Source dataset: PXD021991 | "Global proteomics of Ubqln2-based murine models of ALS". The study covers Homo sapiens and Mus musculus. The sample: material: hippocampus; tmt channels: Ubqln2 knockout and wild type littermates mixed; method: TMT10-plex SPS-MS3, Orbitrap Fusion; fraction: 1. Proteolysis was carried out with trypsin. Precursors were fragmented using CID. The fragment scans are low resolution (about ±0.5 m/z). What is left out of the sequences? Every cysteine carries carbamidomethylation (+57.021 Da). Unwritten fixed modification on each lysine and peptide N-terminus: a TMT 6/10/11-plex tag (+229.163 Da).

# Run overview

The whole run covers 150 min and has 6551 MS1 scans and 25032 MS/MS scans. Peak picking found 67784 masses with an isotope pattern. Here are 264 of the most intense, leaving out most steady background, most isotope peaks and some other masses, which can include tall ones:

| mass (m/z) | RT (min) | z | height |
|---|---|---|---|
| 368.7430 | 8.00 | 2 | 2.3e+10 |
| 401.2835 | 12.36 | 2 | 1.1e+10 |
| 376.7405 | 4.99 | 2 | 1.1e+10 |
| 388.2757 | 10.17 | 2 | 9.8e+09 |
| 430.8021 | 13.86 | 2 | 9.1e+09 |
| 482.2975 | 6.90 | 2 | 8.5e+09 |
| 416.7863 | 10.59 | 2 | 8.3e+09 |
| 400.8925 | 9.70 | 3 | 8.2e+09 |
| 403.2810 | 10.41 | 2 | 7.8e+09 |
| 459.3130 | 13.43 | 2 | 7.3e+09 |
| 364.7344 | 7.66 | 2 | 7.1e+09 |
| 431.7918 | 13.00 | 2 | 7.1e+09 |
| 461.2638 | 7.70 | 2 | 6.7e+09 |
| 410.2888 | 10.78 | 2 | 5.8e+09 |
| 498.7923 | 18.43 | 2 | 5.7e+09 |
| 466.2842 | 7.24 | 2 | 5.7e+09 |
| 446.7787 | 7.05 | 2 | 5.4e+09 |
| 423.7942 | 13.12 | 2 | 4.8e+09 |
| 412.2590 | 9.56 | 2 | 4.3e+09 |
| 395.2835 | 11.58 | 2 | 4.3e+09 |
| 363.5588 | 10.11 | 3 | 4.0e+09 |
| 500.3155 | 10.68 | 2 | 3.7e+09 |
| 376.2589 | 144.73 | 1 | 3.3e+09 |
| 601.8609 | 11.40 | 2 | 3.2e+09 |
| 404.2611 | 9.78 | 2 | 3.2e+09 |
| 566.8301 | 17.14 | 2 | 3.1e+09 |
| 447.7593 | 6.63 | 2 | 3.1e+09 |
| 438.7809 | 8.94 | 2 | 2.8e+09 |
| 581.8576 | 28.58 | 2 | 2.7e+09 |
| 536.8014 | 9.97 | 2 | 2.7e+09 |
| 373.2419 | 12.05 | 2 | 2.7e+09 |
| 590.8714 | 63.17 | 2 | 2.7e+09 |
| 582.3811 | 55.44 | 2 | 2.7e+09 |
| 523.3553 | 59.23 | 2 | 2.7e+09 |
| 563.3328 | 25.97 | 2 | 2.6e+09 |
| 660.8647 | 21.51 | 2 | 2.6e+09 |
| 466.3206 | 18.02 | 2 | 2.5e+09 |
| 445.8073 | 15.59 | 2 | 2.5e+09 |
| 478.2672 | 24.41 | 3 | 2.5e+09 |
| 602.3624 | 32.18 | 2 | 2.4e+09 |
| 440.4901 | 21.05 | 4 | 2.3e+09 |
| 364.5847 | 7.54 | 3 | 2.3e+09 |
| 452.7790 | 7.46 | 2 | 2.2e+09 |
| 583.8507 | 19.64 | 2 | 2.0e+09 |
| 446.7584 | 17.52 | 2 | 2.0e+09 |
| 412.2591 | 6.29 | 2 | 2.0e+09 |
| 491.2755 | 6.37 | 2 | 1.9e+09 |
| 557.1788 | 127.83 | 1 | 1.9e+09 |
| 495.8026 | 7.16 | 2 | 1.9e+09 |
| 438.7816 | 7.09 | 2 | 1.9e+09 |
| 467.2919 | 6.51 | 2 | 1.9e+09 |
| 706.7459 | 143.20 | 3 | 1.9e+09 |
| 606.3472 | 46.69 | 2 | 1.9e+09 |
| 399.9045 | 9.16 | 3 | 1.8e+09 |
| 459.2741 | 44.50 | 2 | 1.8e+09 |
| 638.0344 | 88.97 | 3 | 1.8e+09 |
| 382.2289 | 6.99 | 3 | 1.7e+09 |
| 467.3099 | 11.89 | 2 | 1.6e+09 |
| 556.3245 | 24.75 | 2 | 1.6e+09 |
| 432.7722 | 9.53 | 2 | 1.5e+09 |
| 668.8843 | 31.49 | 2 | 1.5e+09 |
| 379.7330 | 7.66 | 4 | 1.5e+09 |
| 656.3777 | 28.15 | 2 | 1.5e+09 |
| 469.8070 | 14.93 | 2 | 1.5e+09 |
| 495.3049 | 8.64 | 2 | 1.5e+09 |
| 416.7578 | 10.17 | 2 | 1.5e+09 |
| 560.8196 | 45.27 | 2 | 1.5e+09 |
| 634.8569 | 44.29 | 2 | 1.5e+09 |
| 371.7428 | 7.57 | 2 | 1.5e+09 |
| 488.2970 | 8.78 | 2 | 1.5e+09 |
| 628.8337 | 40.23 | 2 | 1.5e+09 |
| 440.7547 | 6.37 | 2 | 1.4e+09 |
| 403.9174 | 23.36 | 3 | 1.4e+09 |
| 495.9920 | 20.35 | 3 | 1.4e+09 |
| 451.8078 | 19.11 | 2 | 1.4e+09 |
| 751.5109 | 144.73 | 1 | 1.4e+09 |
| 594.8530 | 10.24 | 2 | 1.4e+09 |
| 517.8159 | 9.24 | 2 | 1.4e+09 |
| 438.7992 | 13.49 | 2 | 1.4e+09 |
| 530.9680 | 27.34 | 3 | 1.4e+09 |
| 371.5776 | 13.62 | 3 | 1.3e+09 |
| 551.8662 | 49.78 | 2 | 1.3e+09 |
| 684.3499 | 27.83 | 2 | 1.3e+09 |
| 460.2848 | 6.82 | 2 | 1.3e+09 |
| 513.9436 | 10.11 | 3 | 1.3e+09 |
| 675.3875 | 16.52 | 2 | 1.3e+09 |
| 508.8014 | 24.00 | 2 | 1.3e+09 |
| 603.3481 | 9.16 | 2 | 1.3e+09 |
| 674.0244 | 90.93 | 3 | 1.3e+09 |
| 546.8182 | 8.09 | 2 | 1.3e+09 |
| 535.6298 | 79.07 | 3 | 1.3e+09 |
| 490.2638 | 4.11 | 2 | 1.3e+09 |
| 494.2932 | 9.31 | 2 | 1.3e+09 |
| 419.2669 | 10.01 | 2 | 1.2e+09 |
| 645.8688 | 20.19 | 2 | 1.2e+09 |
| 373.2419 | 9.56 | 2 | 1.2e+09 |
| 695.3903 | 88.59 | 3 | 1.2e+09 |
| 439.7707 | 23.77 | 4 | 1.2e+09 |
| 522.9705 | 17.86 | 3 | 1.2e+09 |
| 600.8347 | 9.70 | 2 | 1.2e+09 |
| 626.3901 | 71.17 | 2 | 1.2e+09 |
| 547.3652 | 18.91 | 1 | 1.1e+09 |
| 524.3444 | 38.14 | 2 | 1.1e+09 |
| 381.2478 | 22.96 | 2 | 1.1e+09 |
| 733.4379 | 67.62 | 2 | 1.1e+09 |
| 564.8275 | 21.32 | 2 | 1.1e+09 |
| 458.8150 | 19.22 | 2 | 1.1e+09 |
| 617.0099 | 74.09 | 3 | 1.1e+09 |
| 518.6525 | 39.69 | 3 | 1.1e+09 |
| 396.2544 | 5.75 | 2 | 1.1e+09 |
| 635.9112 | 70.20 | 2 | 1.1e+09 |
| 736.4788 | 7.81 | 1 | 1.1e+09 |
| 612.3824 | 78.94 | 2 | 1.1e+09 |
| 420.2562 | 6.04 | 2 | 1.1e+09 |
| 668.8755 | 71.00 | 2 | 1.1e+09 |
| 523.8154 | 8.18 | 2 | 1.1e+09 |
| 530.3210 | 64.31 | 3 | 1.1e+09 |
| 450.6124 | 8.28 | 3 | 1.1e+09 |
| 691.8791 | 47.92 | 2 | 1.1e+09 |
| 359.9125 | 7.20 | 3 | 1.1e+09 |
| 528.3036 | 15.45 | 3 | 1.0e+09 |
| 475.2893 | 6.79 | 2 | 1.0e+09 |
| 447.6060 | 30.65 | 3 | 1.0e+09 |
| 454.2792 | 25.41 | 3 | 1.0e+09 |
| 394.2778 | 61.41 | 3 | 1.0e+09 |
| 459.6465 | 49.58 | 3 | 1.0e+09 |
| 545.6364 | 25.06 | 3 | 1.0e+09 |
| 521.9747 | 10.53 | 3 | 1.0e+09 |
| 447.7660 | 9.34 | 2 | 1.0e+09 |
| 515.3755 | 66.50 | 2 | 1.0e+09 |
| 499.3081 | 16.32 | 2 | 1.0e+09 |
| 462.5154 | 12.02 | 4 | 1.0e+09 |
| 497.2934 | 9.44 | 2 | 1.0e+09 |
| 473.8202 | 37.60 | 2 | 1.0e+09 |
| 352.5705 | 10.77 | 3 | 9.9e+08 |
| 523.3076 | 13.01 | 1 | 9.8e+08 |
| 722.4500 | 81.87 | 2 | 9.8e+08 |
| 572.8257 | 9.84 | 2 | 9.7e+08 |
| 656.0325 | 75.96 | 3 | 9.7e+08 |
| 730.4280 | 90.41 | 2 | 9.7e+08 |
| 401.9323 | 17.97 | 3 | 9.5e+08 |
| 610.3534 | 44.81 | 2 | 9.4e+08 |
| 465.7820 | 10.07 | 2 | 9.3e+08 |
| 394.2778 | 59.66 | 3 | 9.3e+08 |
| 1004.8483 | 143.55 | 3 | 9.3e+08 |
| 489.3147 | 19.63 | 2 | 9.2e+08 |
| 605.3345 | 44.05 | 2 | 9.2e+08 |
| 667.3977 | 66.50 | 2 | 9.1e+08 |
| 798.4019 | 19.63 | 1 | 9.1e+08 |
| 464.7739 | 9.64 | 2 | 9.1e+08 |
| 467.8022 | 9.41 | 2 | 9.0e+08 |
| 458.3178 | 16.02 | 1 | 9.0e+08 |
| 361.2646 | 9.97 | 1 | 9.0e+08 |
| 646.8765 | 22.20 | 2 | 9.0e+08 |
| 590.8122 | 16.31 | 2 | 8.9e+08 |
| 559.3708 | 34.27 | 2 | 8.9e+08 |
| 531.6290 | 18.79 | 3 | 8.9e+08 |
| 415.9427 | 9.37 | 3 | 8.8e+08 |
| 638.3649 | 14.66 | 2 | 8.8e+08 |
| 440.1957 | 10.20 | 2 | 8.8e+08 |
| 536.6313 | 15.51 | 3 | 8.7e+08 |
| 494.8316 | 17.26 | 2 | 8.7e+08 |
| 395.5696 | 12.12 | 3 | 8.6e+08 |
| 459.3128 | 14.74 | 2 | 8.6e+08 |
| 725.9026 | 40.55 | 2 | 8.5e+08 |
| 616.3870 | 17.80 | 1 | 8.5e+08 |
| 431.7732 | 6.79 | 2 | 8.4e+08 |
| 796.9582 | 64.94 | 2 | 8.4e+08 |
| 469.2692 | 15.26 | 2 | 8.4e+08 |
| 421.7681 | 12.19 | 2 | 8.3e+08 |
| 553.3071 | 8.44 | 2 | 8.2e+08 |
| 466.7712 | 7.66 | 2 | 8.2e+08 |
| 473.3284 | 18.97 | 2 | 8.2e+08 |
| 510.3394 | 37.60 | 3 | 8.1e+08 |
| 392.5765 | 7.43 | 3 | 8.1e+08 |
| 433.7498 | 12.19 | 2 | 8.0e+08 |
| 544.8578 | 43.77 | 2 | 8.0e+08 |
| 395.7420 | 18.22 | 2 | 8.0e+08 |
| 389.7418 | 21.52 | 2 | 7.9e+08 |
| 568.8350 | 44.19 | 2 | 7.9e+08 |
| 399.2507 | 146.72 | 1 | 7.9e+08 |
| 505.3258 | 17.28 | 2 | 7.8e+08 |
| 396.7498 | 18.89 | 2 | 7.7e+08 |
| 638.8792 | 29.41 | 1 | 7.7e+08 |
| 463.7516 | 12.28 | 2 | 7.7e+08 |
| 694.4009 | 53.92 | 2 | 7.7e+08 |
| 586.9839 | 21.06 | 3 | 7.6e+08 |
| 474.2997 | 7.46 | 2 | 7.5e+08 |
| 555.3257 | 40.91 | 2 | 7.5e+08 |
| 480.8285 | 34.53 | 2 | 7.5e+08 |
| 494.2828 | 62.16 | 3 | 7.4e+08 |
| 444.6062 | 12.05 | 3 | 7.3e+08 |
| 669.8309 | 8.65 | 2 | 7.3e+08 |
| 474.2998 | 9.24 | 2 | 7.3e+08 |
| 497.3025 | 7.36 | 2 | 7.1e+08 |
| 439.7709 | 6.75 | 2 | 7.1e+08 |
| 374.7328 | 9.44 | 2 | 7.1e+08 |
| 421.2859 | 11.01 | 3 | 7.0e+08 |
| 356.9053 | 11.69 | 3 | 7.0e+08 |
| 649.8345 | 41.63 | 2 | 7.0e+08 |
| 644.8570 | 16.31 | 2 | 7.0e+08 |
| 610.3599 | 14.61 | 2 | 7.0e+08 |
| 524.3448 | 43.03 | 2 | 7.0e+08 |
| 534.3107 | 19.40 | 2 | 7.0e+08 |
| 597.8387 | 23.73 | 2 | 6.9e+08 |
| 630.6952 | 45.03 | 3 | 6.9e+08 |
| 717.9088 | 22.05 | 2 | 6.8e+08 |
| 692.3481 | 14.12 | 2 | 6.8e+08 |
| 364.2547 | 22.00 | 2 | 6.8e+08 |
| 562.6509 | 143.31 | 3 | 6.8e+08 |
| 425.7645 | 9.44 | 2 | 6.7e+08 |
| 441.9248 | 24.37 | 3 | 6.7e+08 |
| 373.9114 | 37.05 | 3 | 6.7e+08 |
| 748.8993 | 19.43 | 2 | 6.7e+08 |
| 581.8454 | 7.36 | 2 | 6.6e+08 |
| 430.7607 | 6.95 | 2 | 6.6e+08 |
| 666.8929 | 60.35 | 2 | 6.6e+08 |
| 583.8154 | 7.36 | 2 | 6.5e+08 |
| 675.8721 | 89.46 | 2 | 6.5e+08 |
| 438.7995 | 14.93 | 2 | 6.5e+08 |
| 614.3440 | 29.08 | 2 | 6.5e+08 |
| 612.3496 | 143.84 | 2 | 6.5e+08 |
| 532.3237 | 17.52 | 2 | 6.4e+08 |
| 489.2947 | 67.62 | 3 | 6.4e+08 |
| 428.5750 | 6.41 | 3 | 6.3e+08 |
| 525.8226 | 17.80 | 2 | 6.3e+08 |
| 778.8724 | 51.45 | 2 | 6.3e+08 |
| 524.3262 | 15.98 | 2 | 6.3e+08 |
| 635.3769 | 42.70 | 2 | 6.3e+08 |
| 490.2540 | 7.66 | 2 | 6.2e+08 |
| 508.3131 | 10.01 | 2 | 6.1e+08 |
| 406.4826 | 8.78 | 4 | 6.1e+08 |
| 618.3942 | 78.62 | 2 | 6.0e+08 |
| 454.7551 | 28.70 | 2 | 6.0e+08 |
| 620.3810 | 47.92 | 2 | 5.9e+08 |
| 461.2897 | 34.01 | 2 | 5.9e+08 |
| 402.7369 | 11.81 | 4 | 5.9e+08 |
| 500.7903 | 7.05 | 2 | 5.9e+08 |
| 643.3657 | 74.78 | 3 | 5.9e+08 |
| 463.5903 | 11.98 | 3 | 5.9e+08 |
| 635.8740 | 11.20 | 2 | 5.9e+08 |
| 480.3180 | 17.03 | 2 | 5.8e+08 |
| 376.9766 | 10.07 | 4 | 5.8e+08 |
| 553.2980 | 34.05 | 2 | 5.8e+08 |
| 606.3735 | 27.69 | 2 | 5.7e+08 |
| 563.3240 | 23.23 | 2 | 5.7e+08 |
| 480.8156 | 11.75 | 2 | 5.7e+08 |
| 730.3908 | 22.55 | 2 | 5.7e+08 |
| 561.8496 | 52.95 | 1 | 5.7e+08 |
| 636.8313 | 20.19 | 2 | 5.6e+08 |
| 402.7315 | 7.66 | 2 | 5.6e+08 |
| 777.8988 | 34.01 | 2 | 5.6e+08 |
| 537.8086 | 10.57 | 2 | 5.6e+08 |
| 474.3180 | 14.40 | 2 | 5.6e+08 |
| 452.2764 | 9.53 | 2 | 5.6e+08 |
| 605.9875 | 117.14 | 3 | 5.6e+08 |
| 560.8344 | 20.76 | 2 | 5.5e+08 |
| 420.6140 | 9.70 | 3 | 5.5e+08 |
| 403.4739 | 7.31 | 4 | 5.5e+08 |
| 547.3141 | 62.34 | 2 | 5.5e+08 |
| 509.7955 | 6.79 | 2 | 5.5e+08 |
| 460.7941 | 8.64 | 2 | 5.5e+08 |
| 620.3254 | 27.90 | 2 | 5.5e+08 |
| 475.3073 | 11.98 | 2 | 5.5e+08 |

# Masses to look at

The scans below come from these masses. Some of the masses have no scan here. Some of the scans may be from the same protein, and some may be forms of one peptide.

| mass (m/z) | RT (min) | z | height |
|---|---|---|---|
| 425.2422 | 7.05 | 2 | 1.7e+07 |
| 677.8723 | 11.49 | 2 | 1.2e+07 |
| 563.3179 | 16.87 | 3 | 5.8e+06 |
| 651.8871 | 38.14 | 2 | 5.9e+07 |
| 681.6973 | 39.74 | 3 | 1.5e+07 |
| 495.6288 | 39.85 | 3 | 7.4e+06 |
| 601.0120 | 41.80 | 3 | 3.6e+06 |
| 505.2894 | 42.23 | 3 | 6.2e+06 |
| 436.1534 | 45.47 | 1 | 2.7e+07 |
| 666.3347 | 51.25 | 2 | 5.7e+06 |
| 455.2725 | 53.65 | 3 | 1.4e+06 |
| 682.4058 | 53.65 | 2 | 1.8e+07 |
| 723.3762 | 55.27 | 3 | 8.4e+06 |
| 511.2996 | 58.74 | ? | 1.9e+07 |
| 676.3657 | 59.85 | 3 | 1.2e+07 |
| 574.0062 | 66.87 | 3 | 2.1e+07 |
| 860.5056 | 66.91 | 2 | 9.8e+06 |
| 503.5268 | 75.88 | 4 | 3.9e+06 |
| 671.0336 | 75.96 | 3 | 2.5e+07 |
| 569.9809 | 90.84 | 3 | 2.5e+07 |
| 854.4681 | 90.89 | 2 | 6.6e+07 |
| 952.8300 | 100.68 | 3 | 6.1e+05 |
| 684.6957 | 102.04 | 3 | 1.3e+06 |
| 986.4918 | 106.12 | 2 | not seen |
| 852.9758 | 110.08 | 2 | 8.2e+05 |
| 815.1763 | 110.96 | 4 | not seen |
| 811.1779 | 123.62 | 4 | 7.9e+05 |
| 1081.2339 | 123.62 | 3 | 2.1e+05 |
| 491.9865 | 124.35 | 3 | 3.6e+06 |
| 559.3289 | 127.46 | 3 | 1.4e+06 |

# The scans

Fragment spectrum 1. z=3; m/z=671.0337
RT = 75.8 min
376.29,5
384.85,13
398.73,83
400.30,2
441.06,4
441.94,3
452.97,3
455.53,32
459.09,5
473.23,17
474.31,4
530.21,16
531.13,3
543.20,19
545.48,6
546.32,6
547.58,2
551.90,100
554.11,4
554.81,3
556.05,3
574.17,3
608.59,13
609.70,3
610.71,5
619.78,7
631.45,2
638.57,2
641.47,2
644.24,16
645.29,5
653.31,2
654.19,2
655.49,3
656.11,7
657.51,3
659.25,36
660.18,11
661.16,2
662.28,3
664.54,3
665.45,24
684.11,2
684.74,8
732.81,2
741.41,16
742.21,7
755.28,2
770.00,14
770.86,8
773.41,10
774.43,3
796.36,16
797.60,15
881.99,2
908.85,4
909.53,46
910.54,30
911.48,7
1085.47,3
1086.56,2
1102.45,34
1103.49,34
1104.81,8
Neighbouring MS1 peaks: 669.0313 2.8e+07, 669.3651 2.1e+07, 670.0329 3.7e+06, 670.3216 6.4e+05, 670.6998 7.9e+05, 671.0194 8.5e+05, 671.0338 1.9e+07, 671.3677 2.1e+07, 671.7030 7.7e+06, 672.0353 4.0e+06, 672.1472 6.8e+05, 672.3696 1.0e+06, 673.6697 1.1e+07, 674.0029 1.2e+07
Top hit: GQMLHIPTMENGPK
ID confidence: very high
From: Branched-chain-amino-acid aminotransferase (Bcat1, Q8CBC8)
Fragment assignments: 376.29 (y1), 398.73 (b5^2), 455.53 (b6^2), 473.23 (y2), 474.31 (y2 M+1), 530.21 (y3), 531.13 (y3 M+1), 543.20 (y8-17^2 or y8-18^2), 551.90 (y8^2), 608.59 (y9^2), 619.78 (b9^2), 644.24 (y4), 645.29 (y4 M+1), 659.25 (b4), 660.18 (b4 M+1), 684.74 (b10^2), 741.41 (b11^2), 755.28 (y5-18), 770.00 (b12^2), 773.41 (y5), 774.43 (y5 M+1), 796.36 (b5), 909.53 (b6), 910.54 (b6 M+1), 1085.47 (y8-17), 1086.56 (y8-17 M+1), 1102.45 (y8)

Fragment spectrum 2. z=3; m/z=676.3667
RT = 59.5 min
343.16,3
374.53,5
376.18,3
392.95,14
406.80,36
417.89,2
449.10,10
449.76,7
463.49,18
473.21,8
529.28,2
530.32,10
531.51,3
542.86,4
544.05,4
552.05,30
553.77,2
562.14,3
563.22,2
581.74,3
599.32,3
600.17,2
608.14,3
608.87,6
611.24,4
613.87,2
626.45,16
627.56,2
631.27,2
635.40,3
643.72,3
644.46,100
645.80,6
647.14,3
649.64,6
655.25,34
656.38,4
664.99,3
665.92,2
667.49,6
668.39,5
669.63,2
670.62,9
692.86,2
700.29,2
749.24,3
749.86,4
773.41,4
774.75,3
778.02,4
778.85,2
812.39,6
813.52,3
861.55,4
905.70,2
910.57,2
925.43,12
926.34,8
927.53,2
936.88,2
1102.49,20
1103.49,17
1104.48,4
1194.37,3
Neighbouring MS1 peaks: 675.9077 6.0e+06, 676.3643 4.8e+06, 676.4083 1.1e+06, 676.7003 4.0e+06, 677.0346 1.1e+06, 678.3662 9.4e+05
Compared with scan 1, this peptide measures about 16.00 Da heavier. Recurring here: scan 1's y1, y2, y3, y4, y5, y8 and y8^2. Moved by the same mass, divided by the ion's charge: that scan's b5 to 812.39, b5^2 to 406.80, b6 to 925.43, b6^2 to 463.49, b11^2 to 749.24.
Top hit: GQM[Oxidation]LHIPTMENGPK
ID confidence: very high
From: Branched-chain-amino-acid aminotransferase (Bcat1, Q8CBC8)
Fragment assignments: 376.18 (y1), 406.80 (b5^2), 463.49 (b6^2), 473.21 (y2), 530.32 (y3), 531.51 (y3 M+1), 552.05 (y8^2), 644.46 (y4), 670.62 (precursor-18^3), 749.24 (b11^2), 773.41 (y5), 778.02 (b12^2), 812.39 (b5), 813.52 (b5 M+1), 925.43 (b6), 926.34 (b6 M+1), 1102.49 (y8), 1103.49 (y8 M+1)

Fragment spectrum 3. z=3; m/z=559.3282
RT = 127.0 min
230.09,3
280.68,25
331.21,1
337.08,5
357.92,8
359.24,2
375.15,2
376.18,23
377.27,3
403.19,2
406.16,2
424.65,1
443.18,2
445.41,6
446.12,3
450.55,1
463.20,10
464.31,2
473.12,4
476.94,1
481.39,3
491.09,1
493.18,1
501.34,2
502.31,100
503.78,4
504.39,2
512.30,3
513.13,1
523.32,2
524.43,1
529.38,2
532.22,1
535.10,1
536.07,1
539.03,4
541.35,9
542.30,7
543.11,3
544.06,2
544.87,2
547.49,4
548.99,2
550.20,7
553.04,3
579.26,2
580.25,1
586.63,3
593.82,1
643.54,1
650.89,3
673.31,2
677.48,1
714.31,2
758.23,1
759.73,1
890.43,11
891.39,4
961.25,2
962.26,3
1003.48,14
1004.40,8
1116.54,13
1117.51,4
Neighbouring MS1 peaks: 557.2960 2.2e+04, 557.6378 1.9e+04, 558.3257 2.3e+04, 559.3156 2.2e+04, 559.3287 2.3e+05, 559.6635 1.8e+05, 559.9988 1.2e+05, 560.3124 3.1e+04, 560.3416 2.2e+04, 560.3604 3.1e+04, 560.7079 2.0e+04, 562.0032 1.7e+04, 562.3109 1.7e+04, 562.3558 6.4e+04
Top hit: LDSVDMLLPSK
ID confidence: very high
From: Disks large-associated protein 4 (Dlgap4, B1AZP2)
Fragment assignments: 280.68 (y3^2), 337.08 (y4^2), 359.24 (y1-17), 376.18 (y1), 377.27 (y1 M+1), 463.20 (y2), 464.31 (y2 M+1), 502.31 (b7^2), 650.89 (b10^2), 673.31 (y4), 890.43 (b6), 891.39 (b6 M+1), 1003.48 (b7), 1004.40 (b7 M+1), 1116.54 (b8), 1117.51 (b8 M+1)

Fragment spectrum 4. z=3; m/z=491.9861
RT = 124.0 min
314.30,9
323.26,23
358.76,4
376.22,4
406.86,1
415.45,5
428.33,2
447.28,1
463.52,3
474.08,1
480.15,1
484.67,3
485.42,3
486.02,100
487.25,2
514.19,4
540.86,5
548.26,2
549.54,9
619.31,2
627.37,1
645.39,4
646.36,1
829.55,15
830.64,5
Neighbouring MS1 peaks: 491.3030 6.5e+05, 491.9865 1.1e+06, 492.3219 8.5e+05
Top hit: IYIPLPTAK
ID confidence: very high
From: Katanin p60 ATPase-containing subunit A-like 1 (Katnal1, Q8K0T4)
Fragment assignments: 314.30 (y4-18^2), 323.26 (y4^2), 358.76 (b4^2), 376.22 (y1), 415.45 (b5^2), 447.28 (y2), 484.67 (y7^2), 486.02 (precursor-18^3), 514.19 (b7^2), 540.86 (b8-18^2), 549.54 (b8^2), 619.31 (b3), 645.39 (y4), 646.36 (y4 M+1), 829.55 (b5), 830.64 (b5 M+1)

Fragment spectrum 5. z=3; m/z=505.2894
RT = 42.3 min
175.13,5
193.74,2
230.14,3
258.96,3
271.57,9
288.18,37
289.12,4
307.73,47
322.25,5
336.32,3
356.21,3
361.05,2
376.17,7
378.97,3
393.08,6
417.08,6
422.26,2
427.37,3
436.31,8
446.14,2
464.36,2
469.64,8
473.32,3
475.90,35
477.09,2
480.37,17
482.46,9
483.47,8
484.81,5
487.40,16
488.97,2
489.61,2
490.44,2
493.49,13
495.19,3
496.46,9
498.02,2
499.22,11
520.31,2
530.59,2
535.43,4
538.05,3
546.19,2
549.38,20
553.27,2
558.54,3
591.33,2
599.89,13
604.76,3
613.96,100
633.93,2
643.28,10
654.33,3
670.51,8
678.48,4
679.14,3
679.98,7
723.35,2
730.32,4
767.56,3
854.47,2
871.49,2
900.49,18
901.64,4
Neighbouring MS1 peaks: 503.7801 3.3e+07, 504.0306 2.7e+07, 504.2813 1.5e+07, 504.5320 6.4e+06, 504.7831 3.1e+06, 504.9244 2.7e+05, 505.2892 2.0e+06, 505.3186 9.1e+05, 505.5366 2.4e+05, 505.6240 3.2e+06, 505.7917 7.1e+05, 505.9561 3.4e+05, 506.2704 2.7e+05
Top hit: RIN[Deamidated]GLSPEEIR
ID confidence: very high
From: Katanin p60 ATPase-containing subunit A-like 1 (Katnal1, Q8K0T4)
Fragment assignments: 175.13 (y1), 288.18 (y2), 307.73 (b3^2), 322.25 (y5^2), 417.08 (y3), 422.26 (y7^2), 436.31 (b6^2), 475.90 (b7-18^2), 484.81 (b7^2), 549.38 (b8^2), 613.96 (b9^2), 643.28 (y5), 654.33 (b4-17), 670.51 (b10^2), 730.32 (y6), 871.49 (b6), 900.49 (y8), 901.64 (y8 M+1)

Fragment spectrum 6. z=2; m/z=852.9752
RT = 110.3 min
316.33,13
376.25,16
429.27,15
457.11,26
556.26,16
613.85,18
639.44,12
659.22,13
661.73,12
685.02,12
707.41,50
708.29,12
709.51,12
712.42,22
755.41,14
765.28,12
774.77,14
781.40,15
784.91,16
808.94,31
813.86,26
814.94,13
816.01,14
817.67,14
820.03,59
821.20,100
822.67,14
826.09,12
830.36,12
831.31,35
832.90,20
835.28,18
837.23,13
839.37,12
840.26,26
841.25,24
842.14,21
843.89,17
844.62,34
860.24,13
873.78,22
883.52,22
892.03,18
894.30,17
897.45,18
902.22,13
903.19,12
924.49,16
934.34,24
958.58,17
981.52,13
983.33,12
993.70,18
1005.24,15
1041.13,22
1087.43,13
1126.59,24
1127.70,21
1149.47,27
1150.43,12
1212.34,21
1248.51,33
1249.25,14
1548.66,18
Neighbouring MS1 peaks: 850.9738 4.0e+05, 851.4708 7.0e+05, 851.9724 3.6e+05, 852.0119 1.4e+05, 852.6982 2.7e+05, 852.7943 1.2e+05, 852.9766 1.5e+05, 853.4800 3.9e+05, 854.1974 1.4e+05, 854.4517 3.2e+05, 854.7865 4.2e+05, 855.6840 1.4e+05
Top hit: NIVGVVLACNNFR
ID confidence: very high
From: Methionine synthase (Mtr, A6H5Y3)
Fragment assignments: 429.27 (a2), 457.11 (b2), 556.26 (b3), 712.42 (b5), 781.40 (y6), 843.89 (precursor-18^2), 894.30 (y7), 924.49 (b7), 1149.47 (y10), 1150.43 (y10 M+1), 1248.51 (y11)

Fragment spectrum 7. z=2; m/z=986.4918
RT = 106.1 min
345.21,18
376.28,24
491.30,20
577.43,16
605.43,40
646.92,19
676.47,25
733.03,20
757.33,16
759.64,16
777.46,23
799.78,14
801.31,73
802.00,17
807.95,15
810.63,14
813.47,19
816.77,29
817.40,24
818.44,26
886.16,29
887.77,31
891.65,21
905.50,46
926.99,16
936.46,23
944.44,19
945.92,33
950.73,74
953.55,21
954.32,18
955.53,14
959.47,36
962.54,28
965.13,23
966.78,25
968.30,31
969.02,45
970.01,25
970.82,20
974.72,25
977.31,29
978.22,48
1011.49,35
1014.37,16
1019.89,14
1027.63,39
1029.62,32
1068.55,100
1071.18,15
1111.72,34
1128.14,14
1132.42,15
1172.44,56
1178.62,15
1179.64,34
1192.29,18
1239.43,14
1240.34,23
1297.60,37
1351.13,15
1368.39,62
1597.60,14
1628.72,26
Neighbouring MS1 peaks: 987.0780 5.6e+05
Top hit: M[Oxidation]VNAAVNTYSAAQSGSR
ID confidence: high
From: Neuronal tyrosine-phosphorylated phosphoinositide-3-kinase adapter 2 (Nyap2, Q8BM65)
Fragment assignments: 605.43 (y6), 676.47 (y7), 813.47 (b6-18), 1027.63 (y10), 1029.62 (b8-17)

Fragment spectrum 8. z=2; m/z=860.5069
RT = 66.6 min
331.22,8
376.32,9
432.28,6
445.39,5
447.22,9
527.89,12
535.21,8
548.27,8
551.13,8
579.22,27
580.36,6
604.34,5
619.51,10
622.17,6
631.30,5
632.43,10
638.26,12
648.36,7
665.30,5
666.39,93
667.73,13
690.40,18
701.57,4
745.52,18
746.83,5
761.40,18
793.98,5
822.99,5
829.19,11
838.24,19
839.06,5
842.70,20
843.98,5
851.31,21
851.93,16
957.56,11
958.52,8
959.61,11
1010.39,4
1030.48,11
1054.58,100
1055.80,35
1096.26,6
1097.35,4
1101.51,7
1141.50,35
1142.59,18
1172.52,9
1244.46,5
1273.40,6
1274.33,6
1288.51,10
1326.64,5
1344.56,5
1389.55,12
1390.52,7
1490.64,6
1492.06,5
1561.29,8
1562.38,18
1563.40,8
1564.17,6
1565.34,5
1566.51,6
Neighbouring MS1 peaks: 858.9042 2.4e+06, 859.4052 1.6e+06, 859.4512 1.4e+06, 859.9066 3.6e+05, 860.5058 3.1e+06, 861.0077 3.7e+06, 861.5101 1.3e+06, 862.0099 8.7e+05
Top hit: TTFSPPVAAATAK
ID confidence: very high
From: Rap1 GTPase-activating protein 2 (Rap1gap2, Q5SVL6)
Fragment assignments: 331.22 (b1), 376.32 (y1), 432.28 (b2), 447.22 (y2), 527.89 (y9^2), 548.27 (y3), 551.13 (a3), 579.22 (b3), 580.36 (b3 M+1), 619.51 (y4), 638.26 (a4), 648.36 (b4-18), 666.39 (b4), 690.40 (y5), 745.52 (b5-18), 761.40 (y6), 851.31 (precursor-18^2), 957.56 (y8), 958.52 (y8 M+1), 959.61 (b7), 1030.48 (b8), 1054.58 (y9), 1101.51 (b9), 1141.50 (y10), 1142.59 (y10 M+1), 1172.52 (b10), 1288.51 (y11), 1326.64 (b12-18), 1344.56 (b12), 1389.55 (y12), 1390.52 (y12 M+1)

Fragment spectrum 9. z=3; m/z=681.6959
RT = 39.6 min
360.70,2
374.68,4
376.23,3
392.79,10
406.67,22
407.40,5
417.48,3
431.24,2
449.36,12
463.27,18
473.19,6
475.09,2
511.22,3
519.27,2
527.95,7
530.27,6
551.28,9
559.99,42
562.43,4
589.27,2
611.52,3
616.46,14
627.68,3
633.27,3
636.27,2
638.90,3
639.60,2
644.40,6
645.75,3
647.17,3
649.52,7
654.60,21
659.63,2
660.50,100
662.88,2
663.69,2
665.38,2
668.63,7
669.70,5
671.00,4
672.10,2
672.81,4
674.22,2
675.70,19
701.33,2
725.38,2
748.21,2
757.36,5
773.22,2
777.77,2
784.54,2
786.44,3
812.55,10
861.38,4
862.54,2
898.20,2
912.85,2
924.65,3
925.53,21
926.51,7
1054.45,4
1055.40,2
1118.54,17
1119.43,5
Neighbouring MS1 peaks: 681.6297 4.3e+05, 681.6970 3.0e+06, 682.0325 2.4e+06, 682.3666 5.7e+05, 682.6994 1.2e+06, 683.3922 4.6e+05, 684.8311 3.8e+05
Against scan 2, this peptide measures about 15.99 Da heavier. Recurring here: that scan's b5, b5^2, b6, b6^2, y1, y2, y3 and y4. Shifted by that mass, divided by the ion's charge: scan 2's b11^2 to 757.36, y8 to 1118.54, y8^2 to 559.99.
Top hit: GQM[Oxidation]LHIPTM[Oxidation]ENGPK
ID confidence: very high
From: Branched-chain-amino-acid aminotransferase (Bcat1, Q8CBC8)
Fragment assignments: 376.23 (y1), 406.67 (b5^2), 463.27 (b6^2), 473.19 (y2), 530.27 (y3), 551.28 (y8-17^2 or y8-18^2), 559.99 (y8^2), 616.46 (y9^2), 644.40 (y4), 757.36 (b11^2), 812.55 (b5), 925.53 (b6), 926.51 (b6 M+1), 1118.54 (y8), 1119.43 (y8 M+1)

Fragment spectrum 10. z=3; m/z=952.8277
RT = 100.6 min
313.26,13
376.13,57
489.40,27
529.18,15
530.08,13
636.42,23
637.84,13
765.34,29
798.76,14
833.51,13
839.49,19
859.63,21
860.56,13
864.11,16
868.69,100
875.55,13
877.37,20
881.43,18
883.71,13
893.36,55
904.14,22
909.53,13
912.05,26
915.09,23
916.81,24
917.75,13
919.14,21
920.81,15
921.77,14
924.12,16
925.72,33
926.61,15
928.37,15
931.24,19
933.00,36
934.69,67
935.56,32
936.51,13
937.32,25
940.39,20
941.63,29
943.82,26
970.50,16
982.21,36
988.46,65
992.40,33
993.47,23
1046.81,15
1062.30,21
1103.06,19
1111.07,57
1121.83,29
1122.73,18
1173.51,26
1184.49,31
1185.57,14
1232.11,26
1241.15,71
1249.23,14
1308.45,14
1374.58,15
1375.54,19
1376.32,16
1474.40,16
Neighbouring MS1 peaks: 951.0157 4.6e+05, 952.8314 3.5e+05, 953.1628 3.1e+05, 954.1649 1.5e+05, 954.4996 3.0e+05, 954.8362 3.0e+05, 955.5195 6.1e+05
Top hit: AIEASSTVGQTAENFEVQEM[Oxidation]LK
ID confidence: high
From: Cytospin-B (Specc1, Q5SXY1)
Fragment assignments: 376.13 (y1), 489.40 (y2), 636.42 (y3), 637.84 (b11^2), 765.34 (y4), 833.51 (y12-18^2), 859.63 (b15-18^2), 868.69 (b15^2), 893.36 (y5), 924.12 (b16-18^2), 933.00 (b16^2), 934.69 (y14^2), 970.50 (b8-18), 982.21 (b17^2), 988.46 (b8), 992.40 (y6), 993.47 (y6 M+1), 1046.81 (b18^2), 1111.07 (b19^2), 1173.51 (b10), 1184.49 (b20^2), 1232.11 (b21-18^2), 1241.15 (b21^2)

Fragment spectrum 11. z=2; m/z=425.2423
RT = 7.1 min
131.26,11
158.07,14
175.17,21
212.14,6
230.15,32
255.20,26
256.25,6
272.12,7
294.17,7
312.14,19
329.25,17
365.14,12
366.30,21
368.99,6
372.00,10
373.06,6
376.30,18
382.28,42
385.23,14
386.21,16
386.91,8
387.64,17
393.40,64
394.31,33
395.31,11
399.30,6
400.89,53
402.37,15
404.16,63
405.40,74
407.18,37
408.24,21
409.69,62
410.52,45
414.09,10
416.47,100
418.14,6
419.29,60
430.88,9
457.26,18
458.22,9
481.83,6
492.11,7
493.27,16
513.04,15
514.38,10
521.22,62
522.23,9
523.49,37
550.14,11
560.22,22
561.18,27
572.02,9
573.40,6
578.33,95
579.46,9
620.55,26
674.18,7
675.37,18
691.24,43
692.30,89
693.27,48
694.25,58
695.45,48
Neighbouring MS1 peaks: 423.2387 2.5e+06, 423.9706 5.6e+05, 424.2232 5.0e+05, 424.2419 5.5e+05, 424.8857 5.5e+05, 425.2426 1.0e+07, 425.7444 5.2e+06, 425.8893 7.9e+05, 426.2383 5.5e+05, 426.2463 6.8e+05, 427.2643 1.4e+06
Top hit: none found

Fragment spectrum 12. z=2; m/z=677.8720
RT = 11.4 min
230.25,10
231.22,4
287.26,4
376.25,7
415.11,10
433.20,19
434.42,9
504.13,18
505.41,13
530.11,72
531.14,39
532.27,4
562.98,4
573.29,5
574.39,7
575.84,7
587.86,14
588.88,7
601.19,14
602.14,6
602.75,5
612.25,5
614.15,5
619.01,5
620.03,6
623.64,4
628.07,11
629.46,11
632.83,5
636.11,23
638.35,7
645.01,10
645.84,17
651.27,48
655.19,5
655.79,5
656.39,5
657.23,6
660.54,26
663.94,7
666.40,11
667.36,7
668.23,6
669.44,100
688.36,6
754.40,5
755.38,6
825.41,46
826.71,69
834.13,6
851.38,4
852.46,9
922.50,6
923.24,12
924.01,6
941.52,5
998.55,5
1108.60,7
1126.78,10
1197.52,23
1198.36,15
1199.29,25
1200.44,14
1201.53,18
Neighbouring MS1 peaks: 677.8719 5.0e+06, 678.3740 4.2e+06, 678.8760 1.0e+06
Top hit: GQDASYAGK
ID confidence: very high
From: Neuronal tyrosine-phosphorylated phosphoinositide-3-kinase adapter 2 (Nyap2, Q8BM65)
Fragment assignments: 376.25 (y1), 415.11 (b2), 433.20 (y2), 504.13 (y3), 530.11 (b3), 573.29 (a4), 601.19 (b4), 602.14 (b4 M+1), 688.36 (b5), 754.40 (y5), 825.41 (y6), 851.38 (b6)

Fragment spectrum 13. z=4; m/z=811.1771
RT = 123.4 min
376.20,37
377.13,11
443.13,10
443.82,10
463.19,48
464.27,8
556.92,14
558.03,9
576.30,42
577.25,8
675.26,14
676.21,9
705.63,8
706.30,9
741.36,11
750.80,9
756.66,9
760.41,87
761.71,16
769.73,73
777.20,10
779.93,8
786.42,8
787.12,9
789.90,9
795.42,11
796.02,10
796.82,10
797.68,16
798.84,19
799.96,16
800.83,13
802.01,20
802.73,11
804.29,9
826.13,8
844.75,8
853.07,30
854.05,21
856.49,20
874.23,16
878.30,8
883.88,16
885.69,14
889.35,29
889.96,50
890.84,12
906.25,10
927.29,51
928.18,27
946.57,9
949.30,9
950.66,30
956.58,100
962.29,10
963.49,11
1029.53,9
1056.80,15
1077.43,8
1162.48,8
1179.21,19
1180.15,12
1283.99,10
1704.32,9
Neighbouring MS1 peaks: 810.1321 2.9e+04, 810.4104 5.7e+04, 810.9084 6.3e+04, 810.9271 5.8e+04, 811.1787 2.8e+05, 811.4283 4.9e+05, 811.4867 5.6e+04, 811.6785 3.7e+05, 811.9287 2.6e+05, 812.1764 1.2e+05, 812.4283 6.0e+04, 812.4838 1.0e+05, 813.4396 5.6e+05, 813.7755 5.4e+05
Top hit: AQEAMPATTGEDCLPLQGQEPLVISK
ID confidence: very high
From: Golgin subfamily A member 1 (Golga1, Q9CW79)
Fragment assignments: 376.20 (y1), 377.13 (y1 M+1), 463.19 (y2), 464.27 (y2 M+1), 576.30 (y3), 577.25 (y3 M+1), 675.26 (y4), 760.41 (b5), 769.73 (y12^2), 826.13 (y13^2), 853.07 (b14^2), 885.69 (y6), 906.25 (y14^2), 963.49 (y15^2), 1029.53 (b8), 1056.80 (y17^2), 1179.21 (b20^2), 1283.99 (b22^2)

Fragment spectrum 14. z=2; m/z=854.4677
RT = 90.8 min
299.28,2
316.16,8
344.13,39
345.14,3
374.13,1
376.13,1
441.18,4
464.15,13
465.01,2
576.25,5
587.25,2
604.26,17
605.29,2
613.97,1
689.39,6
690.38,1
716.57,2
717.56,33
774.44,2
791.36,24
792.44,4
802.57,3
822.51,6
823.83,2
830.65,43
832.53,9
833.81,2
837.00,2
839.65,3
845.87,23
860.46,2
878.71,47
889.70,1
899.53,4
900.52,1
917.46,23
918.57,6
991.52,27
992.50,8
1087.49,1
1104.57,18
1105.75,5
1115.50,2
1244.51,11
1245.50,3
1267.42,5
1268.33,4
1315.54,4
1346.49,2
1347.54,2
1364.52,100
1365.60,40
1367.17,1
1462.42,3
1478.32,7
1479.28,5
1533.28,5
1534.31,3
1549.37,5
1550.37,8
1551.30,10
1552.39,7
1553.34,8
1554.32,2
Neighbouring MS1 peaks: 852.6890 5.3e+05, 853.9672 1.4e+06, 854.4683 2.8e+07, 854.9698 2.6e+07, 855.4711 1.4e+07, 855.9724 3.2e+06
Top hit: NPYLLSPTEAFAR
ID confidence: very high
From: Disks large-associated protein 4 (Dlgap4, B1AZP2)
Fragment assignments: 316.16 (a1), 344.13 (b1), 441.18 (b2), 464.15 (y4), 465.01 (y4 M+1), 587.25 (b3-17), 604.26 (b3), 605.29 (b3 M+1), 689.39 (a4), 717.56 (b4), 791.36 (y7), 792.44 (y7 M+1), 802.57 (a5), 830.65 (b5), 878.71 (y8), 899.53 (b6-18), 917.46 (b6), 918.57 (b6 M+1), 991.52 (y9), 992.50 (y9 M+1), 1104.57 (y10), 1105.75 (y10 M+1), 1115.50 (b8), 1244.51 (b9), 1245.50 (b9 M+1), 1267.42 (y11), 1268.33 (y11 M+1), 1315.54 (b10), 1364.52 (y12), 1365.60 (y12 M+1)

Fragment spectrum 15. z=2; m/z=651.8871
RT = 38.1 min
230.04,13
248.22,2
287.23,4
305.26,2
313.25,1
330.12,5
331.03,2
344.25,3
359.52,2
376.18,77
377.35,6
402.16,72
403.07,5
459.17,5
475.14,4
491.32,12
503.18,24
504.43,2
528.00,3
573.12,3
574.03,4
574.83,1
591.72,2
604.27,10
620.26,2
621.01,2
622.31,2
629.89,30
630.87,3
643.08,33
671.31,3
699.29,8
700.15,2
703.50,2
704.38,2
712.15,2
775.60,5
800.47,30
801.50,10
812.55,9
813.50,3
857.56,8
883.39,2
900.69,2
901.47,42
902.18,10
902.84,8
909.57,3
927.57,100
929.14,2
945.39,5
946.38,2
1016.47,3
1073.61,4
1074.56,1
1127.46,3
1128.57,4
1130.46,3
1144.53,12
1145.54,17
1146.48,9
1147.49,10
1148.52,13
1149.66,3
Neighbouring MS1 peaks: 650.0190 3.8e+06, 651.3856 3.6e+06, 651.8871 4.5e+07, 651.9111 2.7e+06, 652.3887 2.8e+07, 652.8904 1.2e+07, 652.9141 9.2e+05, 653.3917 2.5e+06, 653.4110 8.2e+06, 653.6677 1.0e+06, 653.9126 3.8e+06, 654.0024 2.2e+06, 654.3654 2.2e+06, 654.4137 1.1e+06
Top hit: GDTPVLDK
ID confidence: very high
From: C-Jun-amino-terminal kinase-interacting protein 3 (Mapk8ip3, Q9ESN9)
Fragment assignments: 287.23 (b1), 376.18 (y1), 377.35 (y1 M+1), 402.16 (b2), 403.07 (b2 M+1), 475.14 (a3), 491.32 (y2), 503.18 (b3), 604.27 (y3), 643.08 (precursor-18^2), 671.31 (a5), 699.29 (b5), 700.15 (b5 M+1), 703.50 (y4), 800.47 (y5), 801.50 (y5 M+1), 812.55 (b6), 813.50 (b6 M+1), 901.47 (y6), 909.57 (b7-18), 927.57 (b7), 1016.47 (y7)

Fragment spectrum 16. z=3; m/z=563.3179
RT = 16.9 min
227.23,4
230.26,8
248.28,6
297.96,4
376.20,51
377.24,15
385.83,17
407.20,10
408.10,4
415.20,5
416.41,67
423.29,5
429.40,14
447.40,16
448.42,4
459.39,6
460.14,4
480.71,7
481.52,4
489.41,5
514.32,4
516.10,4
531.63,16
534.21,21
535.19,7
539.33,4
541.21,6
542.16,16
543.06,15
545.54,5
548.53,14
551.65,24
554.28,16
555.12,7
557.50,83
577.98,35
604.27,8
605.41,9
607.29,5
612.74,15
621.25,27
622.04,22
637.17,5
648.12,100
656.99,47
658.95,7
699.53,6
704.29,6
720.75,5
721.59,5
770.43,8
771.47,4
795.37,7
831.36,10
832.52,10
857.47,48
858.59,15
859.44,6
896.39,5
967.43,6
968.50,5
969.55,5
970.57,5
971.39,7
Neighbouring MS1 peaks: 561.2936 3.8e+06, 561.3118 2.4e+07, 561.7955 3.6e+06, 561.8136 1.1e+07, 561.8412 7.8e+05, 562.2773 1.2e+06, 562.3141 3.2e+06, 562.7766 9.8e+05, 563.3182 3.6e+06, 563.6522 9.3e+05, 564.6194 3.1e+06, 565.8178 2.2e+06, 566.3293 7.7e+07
Top hit: NAVGQASPEASAK
ID confidence: very high
From: Microtubule-associated tumor suppressor candidate 2 homolog (Mtus2, Q3UHD3)
Fragment assignments: 376.20 (y1), 377.24 (y1 M+1), 385.83 (b6^2), 407.20 (y6-18^2), 415.20 (b2), 416.41 (y6^2), 429.40 (b7^2), 447.40 (y2), 448.42 (y2 M+1), 514.32 (b3), 534.21 (y3), 535.19 (y3 M+1), 542.16 (b9^2), 554.28 (b4-17), 555.12 (b4-17 M+1), 557.50 (precursor-18^3), 577.98 (b10^2), 605.41 (y4), 621.25 (b11^2), 648.12 (b12-18^2), 656.99 (b12^2), 699.53 (b5), 770.43 (b6), 771.47 (b6 M+1), 831.36 (y6), 857.47 (b7), 858.59 (b7 M+1)

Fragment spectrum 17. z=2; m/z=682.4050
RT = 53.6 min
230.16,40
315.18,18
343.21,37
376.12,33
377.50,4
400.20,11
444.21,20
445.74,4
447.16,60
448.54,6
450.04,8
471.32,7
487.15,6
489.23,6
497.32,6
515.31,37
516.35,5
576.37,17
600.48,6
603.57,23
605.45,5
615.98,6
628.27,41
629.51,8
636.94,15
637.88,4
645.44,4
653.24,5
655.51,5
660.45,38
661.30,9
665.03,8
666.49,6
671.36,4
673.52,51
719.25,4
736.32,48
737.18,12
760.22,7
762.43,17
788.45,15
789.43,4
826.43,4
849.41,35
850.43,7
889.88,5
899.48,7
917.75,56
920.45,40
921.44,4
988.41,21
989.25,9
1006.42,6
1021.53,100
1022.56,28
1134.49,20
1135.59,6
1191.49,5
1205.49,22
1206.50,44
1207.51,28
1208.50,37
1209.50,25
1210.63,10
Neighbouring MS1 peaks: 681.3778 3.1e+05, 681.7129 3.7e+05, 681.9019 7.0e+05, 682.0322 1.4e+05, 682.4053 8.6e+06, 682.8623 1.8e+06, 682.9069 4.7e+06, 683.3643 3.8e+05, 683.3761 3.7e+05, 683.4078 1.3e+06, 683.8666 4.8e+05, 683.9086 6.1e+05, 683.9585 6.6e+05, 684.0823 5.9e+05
Top hit: ITALCEAK
ID confidence: very high
From: Autophagy-related protein 2 homolog A (Atg2a, Q6P4T0)
Fragment assignments: 315.18 (a1), 343.21 (b1), 376.12 (y1), 444.21 (b2), 447.16 (y2), 487.15 (a3), 497.32 (b3-18), 515.31 (b3), 516.35 (b3 M+1), 576.37 (y3), 628.27 (b4), 673.52 (precursor-18^2), 719.25 (y4-17), 736.32 (y4), 737.18 (y4 M+1), 788.45 (b5), 789.43 (b5 M+1), 849.41 (y5), 850.43 (y5 M+1), 899.48 (b6-18), 920.45 (y6), 921.44 (y6 M+1), 988.41 (b7), 989.25 (b7 M+1), 1021.53 (y7), 1022.56 (y7 M+1)

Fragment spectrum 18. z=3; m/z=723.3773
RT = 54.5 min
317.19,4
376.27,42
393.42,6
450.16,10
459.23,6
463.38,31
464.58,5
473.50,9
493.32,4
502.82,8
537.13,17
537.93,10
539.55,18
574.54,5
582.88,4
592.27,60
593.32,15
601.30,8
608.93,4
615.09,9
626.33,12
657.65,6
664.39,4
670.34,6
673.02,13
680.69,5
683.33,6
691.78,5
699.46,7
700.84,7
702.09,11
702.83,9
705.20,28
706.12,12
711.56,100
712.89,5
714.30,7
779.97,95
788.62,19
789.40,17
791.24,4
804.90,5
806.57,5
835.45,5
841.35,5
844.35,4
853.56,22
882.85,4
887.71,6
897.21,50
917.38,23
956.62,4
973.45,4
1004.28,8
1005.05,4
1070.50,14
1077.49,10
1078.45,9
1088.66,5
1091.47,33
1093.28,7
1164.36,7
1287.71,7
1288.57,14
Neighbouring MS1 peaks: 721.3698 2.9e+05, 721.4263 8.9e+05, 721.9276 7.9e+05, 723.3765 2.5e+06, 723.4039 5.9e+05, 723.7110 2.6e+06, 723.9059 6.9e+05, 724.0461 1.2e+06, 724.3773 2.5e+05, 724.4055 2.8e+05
Top hit: SPCETISSPSSTLESK
ID confidence: very high
From: Protein TANC1 (Tanc1, Q0VGY8)
Fragment assignments: 317.19 (b1), 376.27 (y1), 463.38 (y2), 537.13 (b8-18^2), 539.55 (y8^2), 582.88 (y9^2), 592.27 (y3), 593.32 (y3 M+1), 626.33 (y10^2), 673.02 (b11-18^2), 779.97 (b13-18^2), 844.35 (b14-18^2), 853.56 (b14^2), 897.21 (b15^2), 917.38 (b6), 1004.28 (b7), 1077.49 (y8), 1091.47 (b8)

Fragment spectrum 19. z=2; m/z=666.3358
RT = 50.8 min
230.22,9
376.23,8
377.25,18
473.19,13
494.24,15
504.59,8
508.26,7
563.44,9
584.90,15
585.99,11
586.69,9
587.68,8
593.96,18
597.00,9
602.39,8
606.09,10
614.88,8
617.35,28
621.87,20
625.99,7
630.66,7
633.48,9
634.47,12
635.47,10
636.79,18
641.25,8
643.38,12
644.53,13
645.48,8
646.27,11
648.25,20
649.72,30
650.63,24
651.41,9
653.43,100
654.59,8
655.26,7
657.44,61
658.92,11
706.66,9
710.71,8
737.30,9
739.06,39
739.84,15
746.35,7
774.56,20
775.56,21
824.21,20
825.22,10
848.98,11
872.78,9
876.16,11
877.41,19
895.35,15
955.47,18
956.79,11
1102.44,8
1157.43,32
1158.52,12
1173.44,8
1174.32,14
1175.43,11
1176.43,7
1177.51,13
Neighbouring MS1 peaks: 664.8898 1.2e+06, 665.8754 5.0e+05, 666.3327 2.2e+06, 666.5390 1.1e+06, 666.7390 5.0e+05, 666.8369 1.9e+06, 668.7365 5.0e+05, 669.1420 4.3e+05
Top hit: FMTQSAFDR
ID confidence: very high
From: Protein TANC1 (Tanc1, Q0VGY8)
Fragment assignments: 377.25 (b1), 657.44 (precursor-18^2), 737.30 (b4), 824.21 (y7 or b5), 877.41 (b6-18), 895.35 (b6), 955.47 (y8), 1157.43 (b8), 1158.52 (b8 M+1)

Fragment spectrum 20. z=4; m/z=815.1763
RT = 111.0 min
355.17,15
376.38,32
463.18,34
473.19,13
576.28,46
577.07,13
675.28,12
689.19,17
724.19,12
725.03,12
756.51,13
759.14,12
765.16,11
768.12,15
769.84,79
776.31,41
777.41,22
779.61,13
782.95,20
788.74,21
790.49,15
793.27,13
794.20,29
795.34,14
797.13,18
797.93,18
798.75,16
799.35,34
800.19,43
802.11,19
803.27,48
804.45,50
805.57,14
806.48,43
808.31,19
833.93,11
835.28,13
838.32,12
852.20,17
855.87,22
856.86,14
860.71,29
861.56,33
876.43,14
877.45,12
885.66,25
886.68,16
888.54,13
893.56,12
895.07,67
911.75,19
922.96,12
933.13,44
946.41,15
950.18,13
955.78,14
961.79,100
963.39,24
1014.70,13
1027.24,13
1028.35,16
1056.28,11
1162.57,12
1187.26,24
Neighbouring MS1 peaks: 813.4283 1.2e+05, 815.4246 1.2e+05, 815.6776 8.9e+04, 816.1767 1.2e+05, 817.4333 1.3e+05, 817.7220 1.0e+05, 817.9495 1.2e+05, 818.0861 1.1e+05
Compared with scan 13, the neutral mass is about 16.00 Da heavier. The peaks in common include that scan's y1, y2, y3, y4, y6 and y15^2. Moved by the same mass, divided by the ion's charge: that scan's b5 to 776.31, b20^2 to 1187.26.
Top hit: AQEAM[Oxidation]PATTGEDCLPLQGQEPLVISK
ID confidence: high
From: Golgin subfamily A member 1 (Golga1, Q9CW79)
Fragment assignments: 376.38 (y1), 463.18 (y2), 576.28 (y3), 675.28 (y4), 776.31 (b5), 777.41 (b5 M+1), 788.74 (y5), 804.45 (b13^2), 885.66 (y6), 886.68 (y6 M+1), 963.39 (y15^2), 1014.70 (y7), 1028.35 (y16^2 or b8-17), 1187.26 (b20^2)

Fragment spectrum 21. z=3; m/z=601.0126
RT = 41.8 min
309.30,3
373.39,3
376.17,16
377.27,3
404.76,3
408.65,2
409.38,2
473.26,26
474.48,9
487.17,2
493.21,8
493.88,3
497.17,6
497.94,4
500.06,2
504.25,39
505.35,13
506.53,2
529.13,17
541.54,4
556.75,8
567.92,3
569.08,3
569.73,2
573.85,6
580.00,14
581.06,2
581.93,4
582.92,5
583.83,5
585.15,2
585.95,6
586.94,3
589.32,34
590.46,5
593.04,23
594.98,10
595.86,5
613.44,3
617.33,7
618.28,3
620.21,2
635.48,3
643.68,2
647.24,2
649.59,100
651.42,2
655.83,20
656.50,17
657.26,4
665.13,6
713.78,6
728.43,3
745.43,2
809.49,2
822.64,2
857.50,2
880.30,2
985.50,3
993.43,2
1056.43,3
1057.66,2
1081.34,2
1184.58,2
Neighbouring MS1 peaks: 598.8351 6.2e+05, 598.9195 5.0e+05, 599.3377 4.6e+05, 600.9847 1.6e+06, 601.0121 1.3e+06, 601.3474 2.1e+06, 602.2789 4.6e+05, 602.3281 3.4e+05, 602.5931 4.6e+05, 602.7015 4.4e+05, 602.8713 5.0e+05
Top hit: NVVADQEAQIQK
ID confidence: very high
From: Golgin subfamily A member 1 (Golga1, Q9CW79)
Fragment assignments: 376.17 (y1), 377.27 (y1 M+1), 473.26 (y6^2), 493.21 (b7^2), 504.25 (y2), 505.35 (y2 M+1), 529.13 (b8^2), 593.04 (b9^2), 613.44 (b4), 617.33 (y3), 618.28 (y3 M+1), 649.59 (b10^2), 745.43 (y4), 985.50 (b7), 1056.43 (b8), 1184.58 (b9)

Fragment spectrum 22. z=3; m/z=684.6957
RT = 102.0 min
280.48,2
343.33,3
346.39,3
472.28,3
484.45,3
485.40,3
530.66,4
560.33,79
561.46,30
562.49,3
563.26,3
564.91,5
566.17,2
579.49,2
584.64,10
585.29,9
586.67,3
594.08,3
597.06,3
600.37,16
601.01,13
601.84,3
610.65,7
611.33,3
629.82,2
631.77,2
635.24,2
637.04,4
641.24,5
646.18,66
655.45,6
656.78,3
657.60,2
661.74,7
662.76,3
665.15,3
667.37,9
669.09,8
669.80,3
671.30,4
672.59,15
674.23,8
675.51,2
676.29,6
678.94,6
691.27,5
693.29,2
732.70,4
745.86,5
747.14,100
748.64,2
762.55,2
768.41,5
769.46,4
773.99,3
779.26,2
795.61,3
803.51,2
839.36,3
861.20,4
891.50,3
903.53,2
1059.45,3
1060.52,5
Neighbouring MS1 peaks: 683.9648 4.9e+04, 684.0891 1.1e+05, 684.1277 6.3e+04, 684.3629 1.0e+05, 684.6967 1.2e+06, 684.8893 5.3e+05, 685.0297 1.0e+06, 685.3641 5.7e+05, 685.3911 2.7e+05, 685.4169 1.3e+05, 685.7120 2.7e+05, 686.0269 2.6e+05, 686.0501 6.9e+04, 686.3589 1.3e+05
Top hit: IENSLCICAAMPSK
ID confidence: very high
From: Citron Rho-interacting kinase (Cit, P49025)
Fragment assignments: 343.33 (b1), 472.28 (b2), 560.33 (y3), 561.46 (y3 M+1), 646.18 (b9^2), 672.59 (b10-18^2), 674.23 (y4-17), 691.27 (y4), 747.14 (b11^2), 762.55 (y5), 768.41 (b5-18), 1059.45 (b7)

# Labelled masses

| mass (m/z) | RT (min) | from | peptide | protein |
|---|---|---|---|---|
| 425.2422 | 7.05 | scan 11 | unassigned | - |
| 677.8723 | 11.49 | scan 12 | GQDASYAGK | Nyap2 |
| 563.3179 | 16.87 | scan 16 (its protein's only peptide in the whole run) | NAVGQASPEASAK | Mtus2 (rests on one peptide) |
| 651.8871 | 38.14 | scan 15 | GDTPVLDK | Mapk8ip3 |
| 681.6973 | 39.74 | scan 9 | GQM[Oxidation]LHIPTM[Oxidation]ENGPK | Bcat1 |
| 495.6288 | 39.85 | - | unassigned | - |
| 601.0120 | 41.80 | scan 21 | NVVADQEAQIQK | Golga1 |
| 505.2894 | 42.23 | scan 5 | RIN[Deamidated]GLSPEEIR | Katnal1 |
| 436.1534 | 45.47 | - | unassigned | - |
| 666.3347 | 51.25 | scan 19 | FMTQSAFDR | Tanc1 |
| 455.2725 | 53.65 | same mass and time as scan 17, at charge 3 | ITALCEAK | Atg2a |
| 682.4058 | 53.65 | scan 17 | ITALCEAK | Atg2a |
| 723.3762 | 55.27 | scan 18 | SPCETISSPSSTLESK | Tanc1 |
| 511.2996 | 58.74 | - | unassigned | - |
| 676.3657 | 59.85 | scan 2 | GQM[Oxidation]LHIPTMENGPK | Bcat1 |
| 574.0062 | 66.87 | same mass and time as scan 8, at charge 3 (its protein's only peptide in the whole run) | TTFSPPVAAATAK | Rap1gap2 (rests on one peptide) |
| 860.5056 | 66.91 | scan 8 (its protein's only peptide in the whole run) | TTFSPPVAAATAK | Rap1gap2 (rests on one peptide) |
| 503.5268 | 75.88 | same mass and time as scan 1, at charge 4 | GQMLHIPTMENGPK | Bcat1 |
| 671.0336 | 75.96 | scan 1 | GQMLHIPTMENGPK | Bcat1 |
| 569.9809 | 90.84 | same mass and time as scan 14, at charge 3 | NPYLLSPTEAFAR | Dlgap4 |
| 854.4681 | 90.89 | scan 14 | NPYLLSPTEAFAR | Dlgap4 |
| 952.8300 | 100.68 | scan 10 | AIEASSTVGQTAENFEVQEM[Oxidation]LK | Specc1 |
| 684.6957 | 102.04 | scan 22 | IENSLCICAAMPSK | Cit |
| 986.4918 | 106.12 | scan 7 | M[Oxidation]VNAAVNTYSAAQSGSR | Nyap2 |
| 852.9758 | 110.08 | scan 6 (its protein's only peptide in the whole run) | NIVGVVLACNNFR | Mtr (rests on one peptide) |
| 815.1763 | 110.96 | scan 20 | AQEAM[Oxidation]PATTGEDCLPLQGQEPLVISK | Golga1 |
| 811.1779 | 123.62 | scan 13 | AQEAMPATTGEDCLPLQGQEPLVISK | Golga1 |
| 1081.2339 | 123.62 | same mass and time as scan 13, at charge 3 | AQEAMPATTGEDCLPLQGQEPLVISK | Golga1 |
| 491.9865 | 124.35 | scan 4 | IYIPLPTAK | Katnal1 |
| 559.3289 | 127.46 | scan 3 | LDSVDMLLPSK | Dlgap4 |

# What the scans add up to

- Scans 3 and 14: 2 peptides of Disks large-associated protein 4 (Dlgap4, B1AZP2). These scans cover residues 30-42 and 419-429 of its 992 residues.
- Scans 4 and 5: 2 peptides of Katanin p60 ATPase-containing subunit A-like 1 (Katnal1, Q8K0T4). These scans cover residues 374-382 and 433-443 of its 488 residues.
- Scans 7 and 12: 2 peptides of Neuronal tyrosine-phosphorylated phosphoinositide-3-kinase adapter 2 (Nyap2, Q8BM65). These scans cover residues 82-90 and 516-532 of its 682 residues.
- Scans 13, 20 and 21: 2 peptides of Golgin subfamily A member 1 (Golga1, Q9CW79). These scans cover residues 375-386 and 557-582 of its 758 residues.
- Scans 18 and 19: 2 peptides of Protein TANC1 (Tanc1, Q0VGY8). These scans cover residues 204-219 and 742-750 of its 1856 residues.